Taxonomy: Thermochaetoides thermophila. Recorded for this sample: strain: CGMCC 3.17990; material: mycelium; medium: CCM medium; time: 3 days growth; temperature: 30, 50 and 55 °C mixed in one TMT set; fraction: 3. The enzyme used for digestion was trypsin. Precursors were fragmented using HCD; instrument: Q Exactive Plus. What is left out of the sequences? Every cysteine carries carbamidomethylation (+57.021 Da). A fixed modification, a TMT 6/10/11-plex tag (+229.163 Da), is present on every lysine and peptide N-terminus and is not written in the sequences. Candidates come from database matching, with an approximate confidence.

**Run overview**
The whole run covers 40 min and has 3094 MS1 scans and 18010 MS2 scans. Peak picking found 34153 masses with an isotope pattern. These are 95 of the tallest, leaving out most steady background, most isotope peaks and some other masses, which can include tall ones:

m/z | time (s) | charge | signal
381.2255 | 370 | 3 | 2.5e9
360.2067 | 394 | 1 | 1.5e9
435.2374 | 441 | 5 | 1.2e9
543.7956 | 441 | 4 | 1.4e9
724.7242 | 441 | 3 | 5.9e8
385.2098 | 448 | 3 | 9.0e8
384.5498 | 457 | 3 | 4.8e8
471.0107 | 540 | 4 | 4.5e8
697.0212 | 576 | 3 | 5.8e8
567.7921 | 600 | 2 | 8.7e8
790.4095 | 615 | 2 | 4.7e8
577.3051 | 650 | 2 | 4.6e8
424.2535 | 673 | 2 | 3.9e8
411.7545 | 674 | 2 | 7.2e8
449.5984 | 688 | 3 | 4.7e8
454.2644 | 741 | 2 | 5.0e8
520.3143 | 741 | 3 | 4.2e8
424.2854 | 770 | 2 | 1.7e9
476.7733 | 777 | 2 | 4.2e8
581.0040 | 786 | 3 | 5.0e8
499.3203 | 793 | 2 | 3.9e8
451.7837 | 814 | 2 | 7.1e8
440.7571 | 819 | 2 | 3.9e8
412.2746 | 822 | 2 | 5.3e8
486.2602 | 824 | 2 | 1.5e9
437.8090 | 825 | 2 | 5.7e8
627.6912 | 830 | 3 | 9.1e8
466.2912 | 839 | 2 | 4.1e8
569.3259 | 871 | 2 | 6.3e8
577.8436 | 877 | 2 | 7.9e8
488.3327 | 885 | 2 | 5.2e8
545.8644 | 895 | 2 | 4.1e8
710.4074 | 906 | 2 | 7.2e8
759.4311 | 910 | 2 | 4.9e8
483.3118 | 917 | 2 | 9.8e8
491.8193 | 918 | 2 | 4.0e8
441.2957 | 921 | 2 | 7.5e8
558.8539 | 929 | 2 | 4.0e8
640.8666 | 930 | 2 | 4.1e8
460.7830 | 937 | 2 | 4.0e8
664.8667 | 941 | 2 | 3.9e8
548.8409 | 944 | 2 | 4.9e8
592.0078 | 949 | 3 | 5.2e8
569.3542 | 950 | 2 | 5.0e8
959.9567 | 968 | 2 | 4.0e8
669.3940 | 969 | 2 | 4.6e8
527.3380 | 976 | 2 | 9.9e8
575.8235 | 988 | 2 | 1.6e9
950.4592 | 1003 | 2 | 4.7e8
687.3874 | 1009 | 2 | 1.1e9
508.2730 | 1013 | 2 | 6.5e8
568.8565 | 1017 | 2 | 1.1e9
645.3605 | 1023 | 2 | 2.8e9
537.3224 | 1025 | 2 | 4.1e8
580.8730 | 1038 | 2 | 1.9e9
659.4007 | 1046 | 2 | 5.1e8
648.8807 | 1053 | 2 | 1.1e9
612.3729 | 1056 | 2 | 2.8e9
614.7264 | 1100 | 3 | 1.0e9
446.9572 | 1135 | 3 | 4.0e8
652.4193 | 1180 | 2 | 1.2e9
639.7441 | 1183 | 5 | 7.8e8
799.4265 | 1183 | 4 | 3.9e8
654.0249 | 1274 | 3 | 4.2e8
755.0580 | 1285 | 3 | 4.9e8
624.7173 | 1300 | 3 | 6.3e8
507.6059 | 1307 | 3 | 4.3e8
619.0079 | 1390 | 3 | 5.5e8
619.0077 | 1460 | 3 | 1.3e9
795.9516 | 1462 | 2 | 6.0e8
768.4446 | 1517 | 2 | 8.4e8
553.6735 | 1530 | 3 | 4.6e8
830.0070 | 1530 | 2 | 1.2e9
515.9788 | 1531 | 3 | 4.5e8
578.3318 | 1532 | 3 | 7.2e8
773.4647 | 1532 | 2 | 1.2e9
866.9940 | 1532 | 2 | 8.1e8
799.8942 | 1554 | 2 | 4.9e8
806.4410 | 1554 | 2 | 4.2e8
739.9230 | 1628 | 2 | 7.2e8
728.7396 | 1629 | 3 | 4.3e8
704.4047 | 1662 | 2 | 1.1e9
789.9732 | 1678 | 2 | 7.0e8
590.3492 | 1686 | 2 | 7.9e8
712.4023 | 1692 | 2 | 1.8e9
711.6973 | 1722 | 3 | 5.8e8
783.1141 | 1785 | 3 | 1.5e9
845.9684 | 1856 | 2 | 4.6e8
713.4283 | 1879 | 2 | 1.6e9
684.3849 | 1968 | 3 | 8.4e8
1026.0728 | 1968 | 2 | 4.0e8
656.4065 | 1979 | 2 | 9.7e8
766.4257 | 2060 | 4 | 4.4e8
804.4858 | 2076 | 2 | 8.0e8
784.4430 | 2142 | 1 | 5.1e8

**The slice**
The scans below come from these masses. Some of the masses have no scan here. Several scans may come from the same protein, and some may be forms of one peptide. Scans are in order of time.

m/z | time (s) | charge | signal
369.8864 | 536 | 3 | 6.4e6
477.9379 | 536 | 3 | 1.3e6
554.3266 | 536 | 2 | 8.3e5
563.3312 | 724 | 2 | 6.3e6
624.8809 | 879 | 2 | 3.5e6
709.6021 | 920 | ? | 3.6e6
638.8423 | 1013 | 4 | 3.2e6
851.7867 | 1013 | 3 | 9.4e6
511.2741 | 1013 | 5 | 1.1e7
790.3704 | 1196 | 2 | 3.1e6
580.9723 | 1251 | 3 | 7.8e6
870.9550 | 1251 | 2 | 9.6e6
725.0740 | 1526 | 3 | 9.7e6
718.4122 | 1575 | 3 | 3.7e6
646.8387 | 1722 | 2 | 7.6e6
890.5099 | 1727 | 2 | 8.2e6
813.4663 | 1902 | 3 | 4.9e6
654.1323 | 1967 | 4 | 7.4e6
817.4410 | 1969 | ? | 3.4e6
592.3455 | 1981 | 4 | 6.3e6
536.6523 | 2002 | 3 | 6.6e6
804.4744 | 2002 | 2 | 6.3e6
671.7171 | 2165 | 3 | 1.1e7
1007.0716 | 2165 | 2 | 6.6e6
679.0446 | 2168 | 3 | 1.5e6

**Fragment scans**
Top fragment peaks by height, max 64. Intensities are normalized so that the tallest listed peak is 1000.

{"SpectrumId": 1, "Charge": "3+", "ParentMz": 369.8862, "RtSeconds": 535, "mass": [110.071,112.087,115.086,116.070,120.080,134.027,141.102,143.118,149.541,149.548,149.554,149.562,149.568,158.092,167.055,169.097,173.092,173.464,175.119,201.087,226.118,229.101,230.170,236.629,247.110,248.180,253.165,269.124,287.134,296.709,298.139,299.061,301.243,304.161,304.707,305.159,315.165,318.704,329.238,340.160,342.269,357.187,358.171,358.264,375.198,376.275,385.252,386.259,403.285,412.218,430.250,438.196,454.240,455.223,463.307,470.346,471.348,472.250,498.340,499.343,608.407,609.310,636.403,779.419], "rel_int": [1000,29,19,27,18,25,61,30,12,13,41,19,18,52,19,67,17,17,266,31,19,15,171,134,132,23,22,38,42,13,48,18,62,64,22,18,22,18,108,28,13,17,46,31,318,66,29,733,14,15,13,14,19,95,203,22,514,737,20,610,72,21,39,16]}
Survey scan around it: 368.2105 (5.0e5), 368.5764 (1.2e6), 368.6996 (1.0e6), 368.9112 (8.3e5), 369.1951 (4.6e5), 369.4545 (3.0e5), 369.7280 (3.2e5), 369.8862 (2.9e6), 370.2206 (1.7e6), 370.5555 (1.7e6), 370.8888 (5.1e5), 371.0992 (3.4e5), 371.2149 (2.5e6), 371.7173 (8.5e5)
Fragment matches: 175.119 -> y1, 304.161 -> y2, 375.198 -> y3, 472.250 -> y4, 236.629 -> y4++, 609.310 -> y5, 305.159 -> y5++, 779.419 -> y7, 329.238 -> b1, 386.259 -> b2, 499.343 -> b3, 636.403 -> b4, 318.704 -> b4++, 158.092 -> y1-NH3, 287.134 -> y2-NH3, 357.187 -> y3-H2O, 358.171 -> y3-NH3, 454.240 -> y4-H2O, 455.223 -> y4-NH3, 301.243 -> a1, 358.264 -> a2, 471.348 -> a3, 608.407 -> a4, 141.102 -> int(PA-CO), 169.097 -> int(PA), 173.092 -> int(AE-CO), 201.087 -> int(AE), 298.139 -> int(PAE), 110.071 -> Imm-H, 112.087 -> Imm-R-NH3, 230.170 -> intact tag
Best candidate: VGLHPAER (99%)
From: Acyltransferase-like protein (CTHT_0031150, G0S4J1, Chaetomium thermophilum)

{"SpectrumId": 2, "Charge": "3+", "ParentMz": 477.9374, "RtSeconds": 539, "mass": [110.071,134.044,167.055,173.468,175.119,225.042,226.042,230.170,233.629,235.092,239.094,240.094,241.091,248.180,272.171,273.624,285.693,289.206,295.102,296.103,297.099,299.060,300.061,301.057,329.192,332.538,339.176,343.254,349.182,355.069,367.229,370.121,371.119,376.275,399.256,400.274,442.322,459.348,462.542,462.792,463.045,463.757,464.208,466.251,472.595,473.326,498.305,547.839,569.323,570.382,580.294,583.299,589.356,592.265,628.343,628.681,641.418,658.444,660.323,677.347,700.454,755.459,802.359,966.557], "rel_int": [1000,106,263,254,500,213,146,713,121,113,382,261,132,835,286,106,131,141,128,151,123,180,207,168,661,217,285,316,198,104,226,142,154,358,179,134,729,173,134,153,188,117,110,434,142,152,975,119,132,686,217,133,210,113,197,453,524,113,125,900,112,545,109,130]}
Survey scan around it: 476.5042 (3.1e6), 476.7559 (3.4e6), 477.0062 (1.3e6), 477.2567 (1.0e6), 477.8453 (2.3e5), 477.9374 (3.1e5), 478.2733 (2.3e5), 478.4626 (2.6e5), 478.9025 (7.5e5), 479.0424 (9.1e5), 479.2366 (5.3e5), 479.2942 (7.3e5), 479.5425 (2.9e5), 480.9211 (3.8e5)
Fragment matches: 175.119 -> y1, 329.192 -> y3, 466.251 -> y4, 233.629 -> y4++, 580.294 -> y5, 677.347 -> y6, 339.176 -> y6++, 343.254 -> b1, 442.322 -> b2, 570.382 -> b3, 641.418 -> b4, 755.459 -> b5, 966.557 -> b7, 660.323 -> y6-NH3, 110.071 -> Imm-H, 230.170 -> intact tag
Best candidate: IVQANPNHPGR (99%)
From: non-specific serine/threonine protein kinase (CTHT_0004130, G0RZT6, Chaetomium thermophilum)

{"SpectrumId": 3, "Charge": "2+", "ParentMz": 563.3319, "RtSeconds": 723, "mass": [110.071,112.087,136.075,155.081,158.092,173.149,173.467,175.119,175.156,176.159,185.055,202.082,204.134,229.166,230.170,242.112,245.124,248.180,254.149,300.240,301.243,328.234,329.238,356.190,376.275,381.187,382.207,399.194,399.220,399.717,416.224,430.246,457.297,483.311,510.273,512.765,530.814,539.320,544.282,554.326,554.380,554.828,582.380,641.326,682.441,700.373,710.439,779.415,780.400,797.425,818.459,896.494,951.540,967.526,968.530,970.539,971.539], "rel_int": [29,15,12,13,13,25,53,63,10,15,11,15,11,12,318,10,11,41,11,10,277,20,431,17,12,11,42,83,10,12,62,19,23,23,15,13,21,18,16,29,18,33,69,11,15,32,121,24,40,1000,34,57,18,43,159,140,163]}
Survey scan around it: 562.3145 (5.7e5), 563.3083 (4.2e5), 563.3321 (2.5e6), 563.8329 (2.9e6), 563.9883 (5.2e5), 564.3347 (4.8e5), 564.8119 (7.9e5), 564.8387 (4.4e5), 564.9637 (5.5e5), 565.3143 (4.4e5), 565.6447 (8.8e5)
Fragment matches: 175.119 -> y1, 416.224 -> y4, 544.282 -> y5, 700.373 -> y7, 797.425 -> y8, 399.220 -> y8++, 329.238 -> b1, 483.311 -> b3, 582.380 -> b4, 710.439 -> b5, 951.540 -> b8, 158.092 -> y1-NH3, 245.124 -> y2-NH3, 399.194 -> y4-NH3, 779.415 -> y8-H2O, 780.400 -> y8-NH3, 301.243 -> a1, 682.441 -> a5, 554.326 -> prec-H2O++, 155.081 -> int(PG), 242.112 -> int(PGS), 254.149 -> int(PGV), 382.207 -> int(PGVQ), 112.087 -> Imm-R-NH3, 230.170 -> intact tag, 554.828 -> prec-H2O++ 13C
Best candidate: VPGVQPGSR (99%)
From: non-specific serine/threonine protein kinase (CTHT_0004130, G0RZT6, Chaetomium thermophilum)

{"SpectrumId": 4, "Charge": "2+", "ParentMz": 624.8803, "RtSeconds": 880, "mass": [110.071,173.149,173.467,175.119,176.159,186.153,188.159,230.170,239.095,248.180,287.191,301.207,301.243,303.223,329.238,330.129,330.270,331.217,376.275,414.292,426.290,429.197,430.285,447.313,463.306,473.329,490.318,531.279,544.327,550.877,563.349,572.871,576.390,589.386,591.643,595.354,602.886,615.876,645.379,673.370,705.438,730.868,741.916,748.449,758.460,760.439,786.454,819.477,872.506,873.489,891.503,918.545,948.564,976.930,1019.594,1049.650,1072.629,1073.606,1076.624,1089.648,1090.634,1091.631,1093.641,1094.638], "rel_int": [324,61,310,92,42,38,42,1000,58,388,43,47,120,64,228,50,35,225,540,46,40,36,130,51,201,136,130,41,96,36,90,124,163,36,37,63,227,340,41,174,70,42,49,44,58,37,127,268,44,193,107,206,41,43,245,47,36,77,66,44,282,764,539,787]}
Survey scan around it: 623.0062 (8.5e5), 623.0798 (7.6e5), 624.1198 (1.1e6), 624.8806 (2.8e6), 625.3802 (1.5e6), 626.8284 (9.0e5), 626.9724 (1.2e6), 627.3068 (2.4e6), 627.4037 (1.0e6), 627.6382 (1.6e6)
Fragment matches: 376.275 -> y1, 463.306 -> y2, 576.390 -> y3, 705.438 -> y4, 819.477 -> y5, 918.545 -> y6, 331.217 -> b1, 430.285 -> b2, 544.327 -> b3, 673.370 -> b4, 786.454 -> b5, 873.489 -> b6, 303.223 -> a1, 645.379 -> a4, 758.460 -> a5, 615.876 -> prec-H2O++, 230.170 -> intact tag
Best candidate: TVNELSK (99%)
From: Endoplasmic reticulum lectin (CTHT_0000800, G0RYW4, Chaetomium thermophilum)

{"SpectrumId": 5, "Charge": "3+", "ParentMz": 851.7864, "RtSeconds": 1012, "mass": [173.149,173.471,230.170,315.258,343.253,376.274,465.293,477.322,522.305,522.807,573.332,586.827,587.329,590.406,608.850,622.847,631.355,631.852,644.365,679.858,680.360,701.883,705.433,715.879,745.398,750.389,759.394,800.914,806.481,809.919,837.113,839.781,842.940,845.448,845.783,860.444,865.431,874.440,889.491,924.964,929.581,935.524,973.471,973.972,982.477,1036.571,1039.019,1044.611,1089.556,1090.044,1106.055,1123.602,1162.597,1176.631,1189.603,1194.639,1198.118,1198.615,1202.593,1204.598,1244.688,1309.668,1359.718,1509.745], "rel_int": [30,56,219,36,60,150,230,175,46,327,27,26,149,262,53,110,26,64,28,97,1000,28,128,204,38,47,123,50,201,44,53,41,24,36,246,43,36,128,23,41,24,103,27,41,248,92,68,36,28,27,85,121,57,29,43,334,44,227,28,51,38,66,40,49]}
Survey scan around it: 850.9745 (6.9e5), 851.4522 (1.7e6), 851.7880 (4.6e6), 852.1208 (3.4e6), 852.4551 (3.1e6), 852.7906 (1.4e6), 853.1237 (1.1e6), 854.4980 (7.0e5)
Fragment matches: 376.274 -> y1, 477.322 -> y2, 590.406 -> y3, 705.433 -> y4, 806.481 -> y5, 935.524 -> y6, 1036.571 -> y7, 1123.602 -> y8, 1194.639 -> y9, 1309.668 -> y10, 1509.745 -> y12, 1106.055 -> y17++, 343.253 -> b1, 929.581 -> b5, 465.293 -> b5++, 1044.611 -> b6, 522.807 -> b6++, 587.329 -> b7++, 1244.688 -> b8, 622.847 -> b8++, 1359.718 -> b9, 680.360 -> b9++, 715.879 -> b10++, 759.394 -> b11++, 809.919 -> b12++, 874.440 -> b13++, 924.964 -> b14++, 982.477 -> b15++, 1039.019 -> b16++, 1176.631 -> y9-H2O, 750.389 -> b11-H2O++, 800.914 -> b12-H2O++, 865.431 -> b13-H2O++, 973.471 -> b15-H2O++, 973.972 -> b15-NH3++, 315.258 -> a1, 845.783 -> prec-H2O+++, 230.170 -> intact tag
Best candidate: IGKGDDEAN[+0.9840]ASTETDLTK (99%)
From: Large ribosomal subunit protein uL3 (CTHT_0004490, G0RXW1, Chaetomium thermophilum)

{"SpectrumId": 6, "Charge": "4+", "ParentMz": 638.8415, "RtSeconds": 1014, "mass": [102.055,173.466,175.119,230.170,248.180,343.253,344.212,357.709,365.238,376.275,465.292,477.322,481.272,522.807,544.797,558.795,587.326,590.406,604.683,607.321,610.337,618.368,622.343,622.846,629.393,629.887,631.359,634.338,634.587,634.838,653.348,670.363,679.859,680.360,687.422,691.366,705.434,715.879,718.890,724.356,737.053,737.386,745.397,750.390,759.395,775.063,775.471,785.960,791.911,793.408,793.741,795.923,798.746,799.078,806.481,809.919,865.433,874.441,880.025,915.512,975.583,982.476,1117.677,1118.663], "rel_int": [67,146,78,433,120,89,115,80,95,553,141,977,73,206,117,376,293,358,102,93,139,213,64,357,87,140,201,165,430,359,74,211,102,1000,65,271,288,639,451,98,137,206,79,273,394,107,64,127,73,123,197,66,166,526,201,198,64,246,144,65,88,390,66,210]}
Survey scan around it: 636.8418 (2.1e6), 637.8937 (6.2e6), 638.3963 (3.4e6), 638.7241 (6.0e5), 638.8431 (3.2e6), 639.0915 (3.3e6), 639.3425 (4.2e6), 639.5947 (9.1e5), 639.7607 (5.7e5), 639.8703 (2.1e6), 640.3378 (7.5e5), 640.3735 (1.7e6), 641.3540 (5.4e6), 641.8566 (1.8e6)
Against scan 5, the neutral mass is about 1.00 Da lighter. Shared peaks include scan 5's b6++, b7++, b8++, y1, y2, y3, y4 and y5.
Fragment matches: 376.275 -> y1, 477.322 -> y2, 590.406 -> y3, 705.434 -> y4, 806.481 -> y5, 343.253 -> b1, 465.292 -> b5++, 522.807 -> b6++, 587.326 -> b7++, 622.846 -> b8++, 687.422 -> y4-H2O, 344.212 -> y4-H2O++, 750.390 -> b11-NH3++, 865.433 -> b13-NH3++, 634.338 -> prec-H2O++++, 634.587 -> prec-NH3++++, 102.055 -> Imm-E, 230.170 -> intact tag, 634.838 -> prec-NH3++++ 13C
Best candidate: IGKGDDEANASTETDLTK (90%)
From: Large ribosomal subunit protein uL3 (CTHT_0004490, G0RXW1, Chaetomium thermophilum)

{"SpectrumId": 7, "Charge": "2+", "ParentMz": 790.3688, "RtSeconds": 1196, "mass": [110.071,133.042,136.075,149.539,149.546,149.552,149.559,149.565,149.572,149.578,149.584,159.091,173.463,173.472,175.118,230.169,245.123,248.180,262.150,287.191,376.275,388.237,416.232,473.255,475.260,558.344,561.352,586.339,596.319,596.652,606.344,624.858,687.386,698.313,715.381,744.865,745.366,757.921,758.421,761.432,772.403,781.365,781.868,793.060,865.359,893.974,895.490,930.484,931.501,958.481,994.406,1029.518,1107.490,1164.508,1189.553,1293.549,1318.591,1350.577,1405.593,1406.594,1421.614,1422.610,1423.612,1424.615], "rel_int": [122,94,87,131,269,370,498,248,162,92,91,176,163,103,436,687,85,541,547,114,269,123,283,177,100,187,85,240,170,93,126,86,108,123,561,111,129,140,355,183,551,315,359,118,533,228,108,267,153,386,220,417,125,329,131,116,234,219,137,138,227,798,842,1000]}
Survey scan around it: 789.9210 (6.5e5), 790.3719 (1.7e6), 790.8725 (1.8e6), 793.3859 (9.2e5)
Fragment matches: 175.118 -> y1, 262.150 -> y2, 865.359 -> y7, 994.406 -> y8, 1107.490 -> y9, 1164.508 -> y10, 1293.549 -> y11, 287.191 -> b1, 416.232 -> b2, 473.255 -> b3, 586.339 -> b4, 715.381 -> b5, 772.403 -> b6, 958.481 -> b7, 1029.518 -> b8, 1189.553 -> b9, 1318.591 -> b10, 245.123 -> y2-NH3, 388.237 -> a2, 558.344 -> a4, 687.386 -> a5, 930.484 -> a7, 781.365 -> prec-H2O++, 133.042 -> Imm-C(cam), 159.091 -> Imm-W, 230.169 -> intact tag, 781.868 -> prec-H2O++ 13C
Best candidate: GEGIEGWACESR (99%)
From: non-specific serine/threonine protein kinase (CTHT_0004130, G0RZT6, Chaetomium thermophilum)

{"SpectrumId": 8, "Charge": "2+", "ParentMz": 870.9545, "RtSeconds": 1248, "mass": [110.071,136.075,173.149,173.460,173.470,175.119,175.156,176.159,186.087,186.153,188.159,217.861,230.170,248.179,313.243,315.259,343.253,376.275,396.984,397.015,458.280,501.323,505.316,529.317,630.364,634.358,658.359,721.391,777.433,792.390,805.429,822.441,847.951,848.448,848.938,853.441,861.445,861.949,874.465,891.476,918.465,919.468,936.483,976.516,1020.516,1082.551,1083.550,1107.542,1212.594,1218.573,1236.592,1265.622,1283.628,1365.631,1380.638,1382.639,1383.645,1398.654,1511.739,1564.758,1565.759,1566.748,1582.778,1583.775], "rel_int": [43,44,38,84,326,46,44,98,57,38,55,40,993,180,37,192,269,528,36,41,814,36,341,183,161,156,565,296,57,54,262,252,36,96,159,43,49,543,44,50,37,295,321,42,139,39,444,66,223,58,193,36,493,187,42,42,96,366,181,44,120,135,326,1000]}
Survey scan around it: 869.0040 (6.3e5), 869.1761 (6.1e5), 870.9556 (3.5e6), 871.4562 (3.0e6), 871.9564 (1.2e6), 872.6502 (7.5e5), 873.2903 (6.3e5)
Fragment matches: 376.275 -> y1, 505.316 -> y2, 634.358 -> y3, 721.391 -> y4, 822.441 -> y5, 936.483 -> y6, 1083.550 -> y7, 1212.594 -> y8, 1283.628 -> y9, 1398.654 -> y10, 343.253 -> b1, 458.280 -> b2, 529.317 -> b3, 658.359 -> b4, 805.429 -> b5, 919.468 -> b6, 1020.516 -> b7, 1107.542 -> b8, 1236.592 -> b9, 1365.631 -> b10, 918.465 -> y6-H2O, 1265.622 -> y9-H2O, 1380.638 -> y10-H2O, 1218.573 -> b9-H2O, 315.259 -> a1, 501.323 -> a3, 630.364 -> a4, 777.433 -> a5, 891.476 -> a6, 861.949 -> prec-H2O++, 230.170 -> intact tag
Best candidate: LDAEFNTSEEK (99%)
From: Phosphoglycerate mutase family-like protein (CTHT_0044310, G0S927, Chaetomium thermophilum)

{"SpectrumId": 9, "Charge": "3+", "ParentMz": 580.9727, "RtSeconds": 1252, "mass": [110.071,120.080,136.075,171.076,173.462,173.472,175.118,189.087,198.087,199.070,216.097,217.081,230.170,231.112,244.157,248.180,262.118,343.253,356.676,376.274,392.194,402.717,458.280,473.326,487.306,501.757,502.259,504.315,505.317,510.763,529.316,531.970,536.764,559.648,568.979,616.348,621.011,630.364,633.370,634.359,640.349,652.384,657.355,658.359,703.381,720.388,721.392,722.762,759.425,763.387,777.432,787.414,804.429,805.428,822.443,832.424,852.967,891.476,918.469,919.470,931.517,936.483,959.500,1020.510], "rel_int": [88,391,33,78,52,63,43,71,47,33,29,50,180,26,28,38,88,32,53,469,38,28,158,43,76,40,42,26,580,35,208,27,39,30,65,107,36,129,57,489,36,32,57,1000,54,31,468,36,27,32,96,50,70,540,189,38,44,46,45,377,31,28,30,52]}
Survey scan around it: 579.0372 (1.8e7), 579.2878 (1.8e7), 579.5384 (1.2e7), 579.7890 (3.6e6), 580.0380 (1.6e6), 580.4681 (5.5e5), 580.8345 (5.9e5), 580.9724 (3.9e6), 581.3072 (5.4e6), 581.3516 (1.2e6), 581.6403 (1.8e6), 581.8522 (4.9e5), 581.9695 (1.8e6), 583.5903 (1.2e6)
Same neutral mass as scan 8, at another charge and at about the same time. Shared peaks include scan 8's b6, b7, y1, y2, y3, y4, y5 and y6.
Fragment matches: 376.274 -> y1, 505.317 -> y2, 634.359 -> y3, 721.392 -> y4, 822.443 -> y5, 936.483 -> y6, 343.253 -> b1, 458.280 -> b2, 529.316 -> b3, 658.359 -> b4, 805.428 -> b5, 919.470 -> b6, 1020.510 -> b7, 487.306 -> y2-H2O, 244.157 -> y2-H2O++, 616.348 -> y3-H2O, 703.381 -> y4-H2O, 804.429 -> y5-H2O, 402.717 -> y5-H2O++, 918.469 -> y6-H2O, 640.349 -> b4-H2O, 787.414 -> b5-H2O, 630.364 -> a4, 777.432 -> a5, 891.476 -> a6, 171.076 -> int(TS-H2O), 189.087 -> int(TS), 198.087 -> int(NT-H2O), 199.070 -> int(SE-H2O), 216.097 -> int(NT), 217.081 -> int(SE), 262.118 -> int(FN), 120.080 -> Imm-F, 230.170 -> intact tag
Best candidate: LDAEFNTSEEK (99%)
From: Phosphoglycerate mutase family-like protein (CTHT_0044310, G0S927, Chaetomium thermophilum)

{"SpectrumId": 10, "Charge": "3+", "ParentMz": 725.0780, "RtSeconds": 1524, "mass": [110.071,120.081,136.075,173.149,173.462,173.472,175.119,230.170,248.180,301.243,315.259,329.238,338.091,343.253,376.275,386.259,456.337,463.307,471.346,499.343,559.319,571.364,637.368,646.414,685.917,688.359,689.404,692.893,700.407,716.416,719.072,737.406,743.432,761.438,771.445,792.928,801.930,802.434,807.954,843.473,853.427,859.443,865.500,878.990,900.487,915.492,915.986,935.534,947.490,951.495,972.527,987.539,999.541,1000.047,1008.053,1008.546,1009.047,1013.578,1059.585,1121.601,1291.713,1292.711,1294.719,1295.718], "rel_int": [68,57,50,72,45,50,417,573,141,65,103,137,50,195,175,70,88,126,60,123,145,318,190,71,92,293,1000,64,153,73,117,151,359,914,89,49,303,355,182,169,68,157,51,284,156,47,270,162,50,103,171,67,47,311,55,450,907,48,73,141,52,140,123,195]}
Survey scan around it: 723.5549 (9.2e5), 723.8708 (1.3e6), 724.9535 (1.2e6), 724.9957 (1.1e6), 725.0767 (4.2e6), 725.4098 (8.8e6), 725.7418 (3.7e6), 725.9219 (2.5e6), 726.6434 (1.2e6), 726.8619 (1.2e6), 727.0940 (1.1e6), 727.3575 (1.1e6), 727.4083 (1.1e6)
Fragment matches: 175.119 -> y1, 559.319 -> y5, 688.359 -> y6, 637.368 -> y9++, 737.406 -> y11++, 801.930 -> y12++, 859.443 -> y13++, 915.986 -> y14++, 343.253 -> b1, 456.337 -> b2, 571.364 -> b3, 700.407 -> b4, 771.445 -> b5, 900.487 -> b6, 1013.578 -> b7, 685.917 -> b8++, 743.432 -> b9++, 807.954 -> b10++, 843.473 -> b11++, 878.990 -> b12++, 935.534 -> b13++, 1000.047 -> b14++, 792.928 -> y12-H2O++, 315.259 -> a1, 719.072 -> prec-H2O+++, 471.346 -> int(LK), 230.170 -> intact tag, 802.434 -> y12++ 13C
Best candidate: LLDEAELKDEAALER (90%)
From: Uncharacterized protein (CTHT_0032660, G0S589, Chaetomium thermophilum)

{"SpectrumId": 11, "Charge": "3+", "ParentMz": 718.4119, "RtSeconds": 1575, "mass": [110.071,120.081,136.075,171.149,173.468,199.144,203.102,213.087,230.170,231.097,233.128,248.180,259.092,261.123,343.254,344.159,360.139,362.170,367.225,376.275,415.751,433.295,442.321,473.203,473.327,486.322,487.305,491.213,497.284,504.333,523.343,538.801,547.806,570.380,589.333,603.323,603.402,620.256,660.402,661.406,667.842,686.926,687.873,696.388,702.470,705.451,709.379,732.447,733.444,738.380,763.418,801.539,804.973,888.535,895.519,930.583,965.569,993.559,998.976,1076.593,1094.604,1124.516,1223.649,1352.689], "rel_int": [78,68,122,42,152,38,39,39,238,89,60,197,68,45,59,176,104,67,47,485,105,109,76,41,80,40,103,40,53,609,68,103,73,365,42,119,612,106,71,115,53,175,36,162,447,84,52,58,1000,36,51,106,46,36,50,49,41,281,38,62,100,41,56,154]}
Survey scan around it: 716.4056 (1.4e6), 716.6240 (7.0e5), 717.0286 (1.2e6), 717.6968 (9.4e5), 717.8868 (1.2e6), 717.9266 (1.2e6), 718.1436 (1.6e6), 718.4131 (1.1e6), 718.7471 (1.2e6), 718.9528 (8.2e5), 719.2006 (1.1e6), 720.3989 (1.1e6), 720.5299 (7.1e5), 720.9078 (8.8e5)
Fragment matches: 376.275 -> y1, 504.333 -> y2, 603.402 -> y3, 702.470 -> y4, 801.539 -> y5, 930.583 -> y6, 343.254 -> b1, 442.321 -> b2, 570.380 -> b3, 733.444 -> b4, 993.559 -> b6, 1094.604 -> b7, 1223.649 -> b8, 1352.689 -> b9, 486.322 -> y2-H2O, 487.305 -> y2-NH3, 1076.593 -> b7-H2O, 705.451 -> a4, 965.569 -> a6, 171.149 -> int(VV-CO), 199.144 -> int(VV), 203.102 -> int(TE-CO), 213.087 -> int(TE-H2O), 231.097 -> int(TE), 233.128 -> int(YP-CO), 259.092 -> int(EE), 261.123 -> int(YP), 344.159 -> int(PYT-H2O), 360.139 -> int(TEE), 362.170 -> int(PYT), 491.213 -> int(PYTE), 620.256 -> int(PYTEE), 136.075 -> Imm-Y, 230.170 -> intact tag
Best candidate: IVQYPYTEEVVVQK (99%)
From: Uncharacterized protein (CTHT_0032660, G0S589, Chaetomium thermophilum)

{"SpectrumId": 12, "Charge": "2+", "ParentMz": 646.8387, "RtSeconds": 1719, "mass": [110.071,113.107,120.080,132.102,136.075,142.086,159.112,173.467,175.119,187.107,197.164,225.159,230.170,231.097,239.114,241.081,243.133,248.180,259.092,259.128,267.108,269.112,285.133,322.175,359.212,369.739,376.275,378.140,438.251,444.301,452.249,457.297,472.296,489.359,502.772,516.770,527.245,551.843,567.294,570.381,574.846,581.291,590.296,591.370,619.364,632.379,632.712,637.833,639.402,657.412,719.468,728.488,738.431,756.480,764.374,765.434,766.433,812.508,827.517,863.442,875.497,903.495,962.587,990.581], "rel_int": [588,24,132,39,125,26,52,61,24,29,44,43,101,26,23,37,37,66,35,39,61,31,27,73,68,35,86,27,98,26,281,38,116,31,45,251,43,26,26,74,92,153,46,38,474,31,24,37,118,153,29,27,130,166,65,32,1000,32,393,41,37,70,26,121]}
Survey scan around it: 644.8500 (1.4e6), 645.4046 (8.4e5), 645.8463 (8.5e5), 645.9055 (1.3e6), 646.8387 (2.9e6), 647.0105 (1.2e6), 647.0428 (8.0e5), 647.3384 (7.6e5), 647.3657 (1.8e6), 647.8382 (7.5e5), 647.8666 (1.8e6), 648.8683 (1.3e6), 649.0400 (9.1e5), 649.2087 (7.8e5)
Fragment matches: 132.102 -> y1, 527.245 -> y4, 359.212 -> b1, 472.296 -> b2, 619.364 -> b3, 766.433 -> b4, 903.495 -> b5, 452.249 -> b5++, 516.770 -> b6++, 581.291 -> b7++, 243.133 -> y2-H2O, 444.301 -> a2, 591.370 -> a3, 875.497 -> a5, 637.833 -> prec-H2O++, 231.097 -> int(EE-CO), 239.114 -> int(HE-CO), 241.081 -> int(EE-H2O), 259.092 -> int(EE), 267.108 -> int(HE), 285.133 -> int(FH), 110.071 -> Imm-H, 120.080 -> Imm-F, 230.170 -> intact tag
Best candidate: EIFFHEEL (80%)
From: Endoplasmic reticulum lectin (CTHT_0000800, G0RYW4, Chaetomium thermophilum), if the peptide is right

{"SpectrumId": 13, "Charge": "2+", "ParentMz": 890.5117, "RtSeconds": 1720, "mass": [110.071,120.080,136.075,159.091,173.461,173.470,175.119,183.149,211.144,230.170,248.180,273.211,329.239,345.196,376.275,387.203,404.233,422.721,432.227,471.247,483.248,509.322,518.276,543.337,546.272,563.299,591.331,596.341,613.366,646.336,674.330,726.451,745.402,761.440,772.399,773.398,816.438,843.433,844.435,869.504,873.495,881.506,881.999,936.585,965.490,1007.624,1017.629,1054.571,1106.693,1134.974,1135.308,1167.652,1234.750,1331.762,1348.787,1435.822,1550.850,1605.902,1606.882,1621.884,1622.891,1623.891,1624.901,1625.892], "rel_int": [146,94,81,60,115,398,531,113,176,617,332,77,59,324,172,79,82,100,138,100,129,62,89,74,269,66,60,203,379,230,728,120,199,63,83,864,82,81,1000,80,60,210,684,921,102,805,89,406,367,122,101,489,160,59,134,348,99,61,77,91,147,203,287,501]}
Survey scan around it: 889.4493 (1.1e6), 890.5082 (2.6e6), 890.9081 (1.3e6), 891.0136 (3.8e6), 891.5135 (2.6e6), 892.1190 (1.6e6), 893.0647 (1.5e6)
Fragment matches: 175.119 -> y1, 613.366 -> y5, 726.451 -> y6, 936.585 -> y8, 1007.624 -> y9, 1106.693 -> y10, 1234.750 -> y11, 1348.787 -> y12, 1435.822 -> y13, 345.196 -> b1, 432.227 -> b2, 546.272 -> b3, 674.330 -> b4, 773.398 -> b5, 844.435 -> b6, 1054.571 -> b8, 1167.652 -> b9, 1605.902 -> b13, 596.341 -> y5-NH3, 1331.762 -> y12-NH3, 404.233 -> a2, 518.276 -> a3, 646.336 -> a4, 745.402 -> a5, 816.438 -> a6, 881.506 -> prec-H2O++, 881.999 -> prec-NH3++, 183.149 -> int(PL-CO), 211.144 -> int(PL), 230.170 -> intact tag
Best candidate: DSNQVAPLLPLVER (99%)
From: Uncharacterized protein (CTHT_0022450, G0S439, Chaetomium thermophilum)

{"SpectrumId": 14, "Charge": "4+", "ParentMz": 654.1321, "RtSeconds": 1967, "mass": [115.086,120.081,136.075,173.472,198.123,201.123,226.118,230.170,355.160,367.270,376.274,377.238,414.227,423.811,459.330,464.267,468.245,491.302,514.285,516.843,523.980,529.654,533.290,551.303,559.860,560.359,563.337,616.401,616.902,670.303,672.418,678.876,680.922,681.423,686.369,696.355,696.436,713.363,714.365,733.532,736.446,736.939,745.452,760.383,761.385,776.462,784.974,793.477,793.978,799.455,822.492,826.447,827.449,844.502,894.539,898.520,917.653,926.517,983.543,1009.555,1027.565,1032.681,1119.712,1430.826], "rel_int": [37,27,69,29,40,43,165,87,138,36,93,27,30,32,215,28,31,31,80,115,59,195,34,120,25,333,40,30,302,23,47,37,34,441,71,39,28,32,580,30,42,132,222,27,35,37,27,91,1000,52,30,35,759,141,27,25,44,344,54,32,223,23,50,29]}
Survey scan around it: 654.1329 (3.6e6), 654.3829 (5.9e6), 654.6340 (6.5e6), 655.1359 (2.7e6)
Fragment matches: -
Best candidate: unassigned

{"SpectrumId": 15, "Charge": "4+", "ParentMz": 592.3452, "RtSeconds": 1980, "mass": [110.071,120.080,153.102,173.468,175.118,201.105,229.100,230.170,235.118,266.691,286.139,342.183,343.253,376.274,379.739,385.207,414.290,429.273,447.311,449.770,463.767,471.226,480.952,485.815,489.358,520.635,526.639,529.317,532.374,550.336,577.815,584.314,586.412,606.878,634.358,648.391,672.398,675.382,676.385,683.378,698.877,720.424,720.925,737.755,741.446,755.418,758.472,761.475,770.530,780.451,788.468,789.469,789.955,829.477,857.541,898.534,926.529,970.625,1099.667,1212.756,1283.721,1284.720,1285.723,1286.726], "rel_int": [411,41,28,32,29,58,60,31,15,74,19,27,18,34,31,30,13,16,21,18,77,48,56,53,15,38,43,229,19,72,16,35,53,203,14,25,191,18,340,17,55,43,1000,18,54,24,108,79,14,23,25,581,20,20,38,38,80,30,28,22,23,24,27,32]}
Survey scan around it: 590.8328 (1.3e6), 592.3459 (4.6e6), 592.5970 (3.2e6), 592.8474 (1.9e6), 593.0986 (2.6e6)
Fragment matches: 175.118 -> y1, 532.374 -> y2, 266.691 -> y2++, 758.472 -> y4, 379.739 -> y4++, 857.541 -> y5, 429.273 -> y5++, 970.625 -> y6, 485.815 -> y6++, 1099.667 -> y7, 550.336 -> y7++, 1212.756 -> y8, 606.878 -> y8++, 672.398 -> y9++, 720.925 -> y10++, 480.952 -> y10+++, 526.639 -> y11+++, 675.382 -> y15+++, 343.253 -> b1, 414.290 -> b2, 529.317 -> b3, 676.385 -> b4, 789.469 -> b5, 926.529 -> b6, 463.767 -> b6++, 577.815 -> b8++, 634.358 -> b9++, 698.877 -> b10++, 755.418 -> b11++, 741.446 -> y4-NH3, 780.451 -> y11-H2O++, 648.391 -> a4, 761.475 -> a5, 898.534 -> a6, 201.105 -> int(PM-CO), 229.100 -> int(PM), 235.118 -> int(HP), 342.183 -> int(PML), 471.226 -> int(PMLE), 584.314 -> int(PMLEL), 683.378 -> int(PMLELV), 110.071 -> Imm-H, 120.080 -> Imm-F, 230.170 -> intact tag
Best candidate: IADFLHPMLELVPEKR (99%)
From: non-specific serine/threonine protein kinase (CTHT_0004130, G0RZT6, Chaetomium thermophilum)

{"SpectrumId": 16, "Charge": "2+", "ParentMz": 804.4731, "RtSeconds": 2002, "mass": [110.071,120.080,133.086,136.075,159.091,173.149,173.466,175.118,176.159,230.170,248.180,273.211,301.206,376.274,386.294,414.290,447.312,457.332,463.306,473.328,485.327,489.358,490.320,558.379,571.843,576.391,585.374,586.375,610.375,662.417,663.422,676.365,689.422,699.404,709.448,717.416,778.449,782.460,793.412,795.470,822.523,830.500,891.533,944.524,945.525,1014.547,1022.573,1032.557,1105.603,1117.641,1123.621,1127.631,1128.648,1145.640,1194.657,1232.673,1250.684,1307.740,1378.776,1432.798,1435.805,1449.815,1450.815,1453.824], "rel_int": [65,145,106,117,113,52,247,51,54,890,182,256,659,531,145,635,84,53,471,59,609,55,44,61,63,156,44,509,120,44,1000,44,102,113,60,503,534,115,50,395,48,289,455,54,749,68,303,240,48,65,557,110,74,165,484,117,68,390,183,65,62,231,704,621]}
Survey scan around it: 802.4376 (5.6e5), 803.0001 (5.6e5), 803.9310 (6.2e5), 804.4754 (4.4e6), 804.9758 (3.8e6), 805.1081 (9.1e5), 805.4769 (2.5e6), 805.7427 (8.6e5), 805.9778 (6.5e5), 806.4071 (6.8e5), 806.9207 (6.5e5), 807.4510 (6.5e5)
Fragment matches: 376.274 -> y1, 463.306 -> y2, 576.391 -> y3, 663.422 -> y4, 778.449 -> y5, 891.533 -> y6, 1022.573 -> y7, 1123.621 -> y8, 1194.657 -> y9, 1307.740 -> y10, 301.206 -> b1, 414.290 -> b2, 485.327 -> b3, 586.375 -> b4, 717.416 -> b5, 830.500 -> b6, 945.525 -> b7, 1032.557 -> b8, 1145.640 -> b9, 1232.673 -> b10, 558.379 -> y3-H2O, 1105.603 -> y8-H2O, 699.404 -> b5-H2O, 1014.547 -> b8-H2O, 1127.631 -> b9-H2O, 273.211 -> a1, 386.294 -> a2, 457.332 -> a3, 689.422 -> a5, 1117.641 -> a9, 795.470 -> prec-H2O++, 230.170 -> intact tag
Best candidate: ALATMIDSLSK (99%)
From: Mediator of RNA polymerase II transcription subunit 4 (MED4, G0S7Z4, Chaetomium thermophilum)

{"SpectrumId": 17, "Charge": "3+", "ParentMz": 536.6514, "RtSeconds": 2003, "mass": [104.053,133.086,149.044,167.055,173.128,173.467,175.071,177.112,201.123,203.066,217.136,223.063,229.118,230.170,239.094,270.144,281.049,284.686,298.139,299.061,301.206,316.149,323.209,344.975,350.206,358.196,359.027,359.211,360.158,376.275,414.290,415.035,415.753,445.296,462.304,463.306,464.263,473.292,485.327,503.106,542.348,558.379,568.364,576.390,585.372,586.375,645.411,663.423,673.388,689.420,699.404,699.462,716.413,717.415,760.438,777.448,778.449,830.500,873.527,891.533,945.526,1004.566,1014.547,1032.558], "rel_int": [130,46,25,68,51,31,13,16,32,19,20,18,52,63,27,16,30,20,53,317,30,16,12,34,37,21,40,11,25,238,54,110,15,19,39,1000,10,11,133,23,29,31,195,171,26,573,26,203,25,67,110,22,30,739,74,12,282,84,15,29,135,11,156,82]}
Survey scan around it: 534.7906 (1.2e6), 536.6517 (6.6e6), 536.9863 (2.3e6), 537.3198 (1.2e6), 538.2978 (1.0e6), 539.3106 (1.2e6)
Same neutral mass as scan 16, in a different charge state and at about the same time. Shared peaks include that scan's b7, b8, y1, y2, y3, y4, y5 and y6.
Fragment matches: 376.275 -> y1, 463.306 -> y2, 576.390 -> y3, 663.423 -> y4, 778.449 -> y5, 891.533 -> y6, 301.206 -> b1, 414.290 -> b2, 485.327 -> b3, 586.375 -> b4, 717.415 -> b5, 830.500 -> b6, 945.526 -> b7, 1032.558 -> b8, 445.296 -> y2-H2O, 558.379 -> y3-H2O, 645.411 -> y4-H2O, 323.209 -> y4-H2O++, 760.438 -> y5-H2O, 873.527 -> y6-H2O, 1004.566 -> y7-H2O, 568.364 -> b4-H2O, 699.404 -> b5-H2O, 1014.547 -> b8-H2O, 689.420 -> a5, 173.128 -> int(SL-CO), 175.071 -> int(DS-CO), 201.123 -> int(SL), 203.066 -> int(DS), 229.118 -> int(ID), 298.139 -> int(IDS-H2O), 316.149 -> int(IDS), 360.158 -> int(MID), 104.053 -> Imm-M, 230.170 -> intact tag
Best candidate: ALATMIDSLSK (99%)
From: Mediator of RNA polymerase II transcription subunit 4 (MED4, G0S7Z4, Chaetomium thermophilum)

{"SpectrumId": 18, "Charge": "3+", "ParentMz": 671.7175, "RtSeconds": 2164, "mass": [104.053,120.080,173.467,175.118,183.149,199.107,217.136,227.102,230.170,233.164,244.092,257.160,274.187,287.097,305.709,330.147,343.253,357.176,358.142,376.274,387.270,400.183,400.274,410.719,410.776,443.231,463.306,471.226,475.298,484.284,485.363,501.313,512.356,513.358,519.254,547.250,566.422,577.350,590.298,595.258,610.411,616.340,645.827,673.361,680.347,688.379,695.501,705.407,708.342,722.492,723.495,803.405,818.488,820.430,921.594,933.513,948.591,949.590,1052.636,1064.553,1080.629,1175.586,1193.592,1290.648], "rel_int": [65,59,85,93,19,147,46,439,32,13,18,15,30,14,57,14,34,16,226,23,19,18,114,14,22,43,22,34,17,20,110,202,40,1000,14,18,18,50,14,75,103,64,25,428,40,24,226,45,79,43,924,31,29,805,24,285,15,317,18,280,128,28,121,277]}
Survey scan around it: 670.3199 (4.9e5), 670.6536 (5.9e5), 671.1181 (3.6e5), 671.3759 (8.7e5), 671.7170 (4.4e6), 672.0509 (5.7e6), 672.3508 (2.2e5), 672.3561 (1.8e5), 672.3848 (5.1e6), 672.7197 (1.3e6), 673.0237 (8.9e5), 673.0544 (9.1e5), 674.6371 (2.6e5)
Fragment matches: 175.118 -> y1, 274.187 -> y2, 387.270 -> y3, 501.313 -> y4, 616.340 -> y5, 673.361 -> y6, 820.430 -> y7, 410.719 -> y7++, 933.513 -> y8, 1064.553 -> y9, 1193.592 -> y10, 1290.648 -> y11, 645.827 -> y11++, 343.253 -> b1, 400.274 -> b2, 513.358 -> b3, 610.411 -> b4, 723.495 -> b5, 949.590 -> b7, 1080.629 -> b8, 257.160 -> y2-NH3, 484.284 -> y4-NH3, 803.405 -> y7-NH3, 1175.586 -> y10-H2O, 485.363 -> a3, 695.501 -> a5, 921.594 -> a7, 1052.636 -> a8, 199.107 -> int(PE-CO), 227.102 -> int(PE), 287.097 -> int(GDN), 358.142 -> int(PEM), 400.183 -> int(GDNL), 471.226 -> int(IPEM), 104.053 -> Imm-M, 120.080 -> Imm-F, 230.170 -> intact tag
Best candidate: LGIPIPEMIFGDNLVR (99%)
From: Uncharacterized protein (CTHT_0022450, G0S439, Chaetomium thermophilum)

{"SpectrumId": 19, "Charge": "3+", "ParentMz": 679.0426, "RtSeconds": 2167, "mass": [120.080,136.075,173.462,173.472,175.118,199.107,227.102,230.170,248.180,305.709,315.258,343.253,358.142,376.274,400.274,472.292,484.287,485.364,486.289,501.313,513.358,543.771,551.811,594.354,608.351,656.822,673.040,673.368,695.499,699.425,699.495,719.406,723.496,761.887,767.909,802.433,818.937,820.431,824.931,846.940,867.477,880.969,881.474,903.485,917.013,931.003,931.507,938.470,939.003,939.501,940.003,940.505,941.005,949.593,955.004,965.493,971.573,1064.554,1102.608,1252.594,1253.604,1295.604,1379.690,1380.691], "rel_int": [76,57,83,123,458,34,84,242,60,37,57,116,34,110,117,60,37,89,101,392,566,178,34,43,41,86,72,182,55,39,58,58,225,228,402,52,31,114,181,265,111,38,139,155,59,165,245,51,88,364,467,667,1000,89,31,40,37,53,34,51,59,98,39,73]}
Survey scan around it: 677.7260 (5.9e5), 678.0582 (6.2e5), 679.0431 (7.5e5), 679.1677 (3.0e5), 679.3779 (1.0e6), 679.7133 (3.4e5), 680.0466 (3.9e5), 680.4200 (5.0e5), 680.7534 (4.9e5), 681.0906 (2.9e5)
Against scan 18, this peptide measures about 21.98 Da heavier. Recurring here: scan 18's b2, b3, b5, y1, y4, y6, y7 and y9. Shifted by that mass, divided by the ion's charge: scan 18's b7 to 971.573, b8 to 1102.608, y11++ to 656.822.
Fragment matches: 175.118 -> y1, 501.313 -> y4, 673.368 -> y6, 820.431 -> y7, 1064.554 -> y9, 656.822 -> y11++, 761.887 -> y13++, 846.940 -> y15++, 343.253 -> b1, 400.274 -> b2, 513.358 -> b3, 723.496 -> b5, 971.573 -> b7, 1102.608 -> b8, 484.287 -> y4-NH3, 1295.604 -> y11-NH3, 315.258 -> a1, 485.364 -> a3, 695.499 -> a5, 673.040 -> prec-H2O+++, 120.080 -> Imm-F, 230.170 -> intact tag
Best candidate: LGIPIPEMIFGDNLVR and a sodium ion in place of a proton (+21.982 Da), position not fixed by the fragments (90%)
From: Uncharacterized protein (CTHT_0022450, G0S439, Chaetomium thermophilum)

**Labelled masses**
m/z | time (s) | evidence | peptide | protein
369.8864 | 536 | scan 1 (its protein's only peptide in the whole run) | VGLHPAER | Acyltransferase-like protein (G0S4J1) (rests on one peptide)
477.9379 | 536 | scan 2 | IVQANPNHPGR | non-specific serine/threonine protein kinase (G0RZT6)
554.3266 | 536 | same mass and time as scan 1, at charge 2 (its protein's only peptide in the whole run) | VGLHPAER | Acyltransferase-like protein (G0S4J1) (rests on one peptide)
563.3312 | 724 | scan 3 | VPGVQPGSR | non-specific serine/threonine protein kinase (G0RZT6)
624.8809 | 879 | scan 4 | TVNELSK | Endoplasmic reticulum lectin (G0RYW4)
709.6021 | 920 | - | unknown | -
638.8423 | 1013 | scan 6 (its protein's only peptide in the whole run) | IGKGDDEANASTETDLTK | Large ribosomal subunit protein uL3 (G0RXW1) (rests on one peptide)
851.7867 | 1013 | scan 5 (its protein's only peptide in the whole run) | IGKGDDEAN[+0.9840]ASTETDLTK | Large ribosomal subunit protein uL3 (G0RXW1) (rests on one peptide)
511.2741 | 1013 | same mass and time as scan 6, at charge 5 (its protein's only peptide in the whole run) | IGKGDDEANASTETDLTK | Large ribosomal subunit protein uL3 (G0RXW1) (rests on one peptide)
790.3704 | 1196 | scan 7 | GEGIEGWACESR | non-specific serine/threonine protein kinase (G0RZT6)
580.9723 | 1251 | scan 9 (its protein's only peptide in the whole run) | LDAEFNTSEEK | Phosphoglycerate mutase family-like protein (G0S927) (rests on one peptide)
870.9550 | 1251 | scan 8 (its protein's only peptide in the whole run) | LDAEFNTSEEK | Phosphoglycerate mutase family-like protein (G0S927) (rests on one peptide)
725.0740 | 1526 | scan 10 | LLDEAELKDEAALER | Uncharacterized protein (G0S589)
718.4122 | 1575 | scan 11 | IVQYPYTEEVVVQK | Uncharacterized protein (G0S589)
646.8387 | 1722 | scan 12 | EIFFHEEL (uncertain) | Endoplasmic reticulum lectin (G0RYW4), if the peptide is right
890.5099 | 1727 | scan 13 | DSNQVAPLLPLVER | Uncharacterized protein (G0S439)
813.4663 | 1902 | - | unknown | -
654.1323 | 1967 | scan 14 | unknown | -
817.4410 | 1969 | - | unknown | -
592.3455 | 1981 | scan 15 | IADFLHPMLELVPEKR | non-specific serine/threonine protein kinase (G0RZT6)
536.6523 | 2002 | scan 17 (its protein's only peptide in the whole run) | ALATMIDSLSK | MED4 (rests on one peptide)
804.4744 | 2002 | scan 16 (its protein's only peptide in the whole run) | ALATMIDSLSK | MED4 (rests on one peptide)
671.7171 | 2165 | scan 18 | LGIPIPEMIFGDNLVR | Uncharacterized protein (G0S439)
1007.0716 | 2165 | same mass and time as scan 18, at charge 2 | LGIPIPEMIFGDNLVR | Uncharacterized protein (G0S439)
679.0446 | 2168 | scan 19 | LGIPIPEMIFGDNLVR + a sodium ion in place of a proton (+21.982 Da) (site open) | Uncharacterized protein (G0S439)

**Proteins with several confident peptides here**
- Scans 2, 3, 7 and 15: 4 peptides of non-specific serine/threonine protein kinase (CTHT_0004130, G0RZT6, Chaetomium thermophilum). These scans cover residues 160-170, 503-518 and 541-561 of its 563 residues.
- Scans 10 and 11: 2 peptides of Uncharacterized protein (CTHT_0032660, G0S589, Chaetomium thermophilum). These scans cover residues 393-406 and 465-479 of its 866 residues.
- Scans 13, 18 and 19: 2 peptides of Uncharacterized protein (CTHT_0022450, G0S439, Chaetomium thermophilum). These scans cover residues 48-63 and 264-277 of its 289 residues.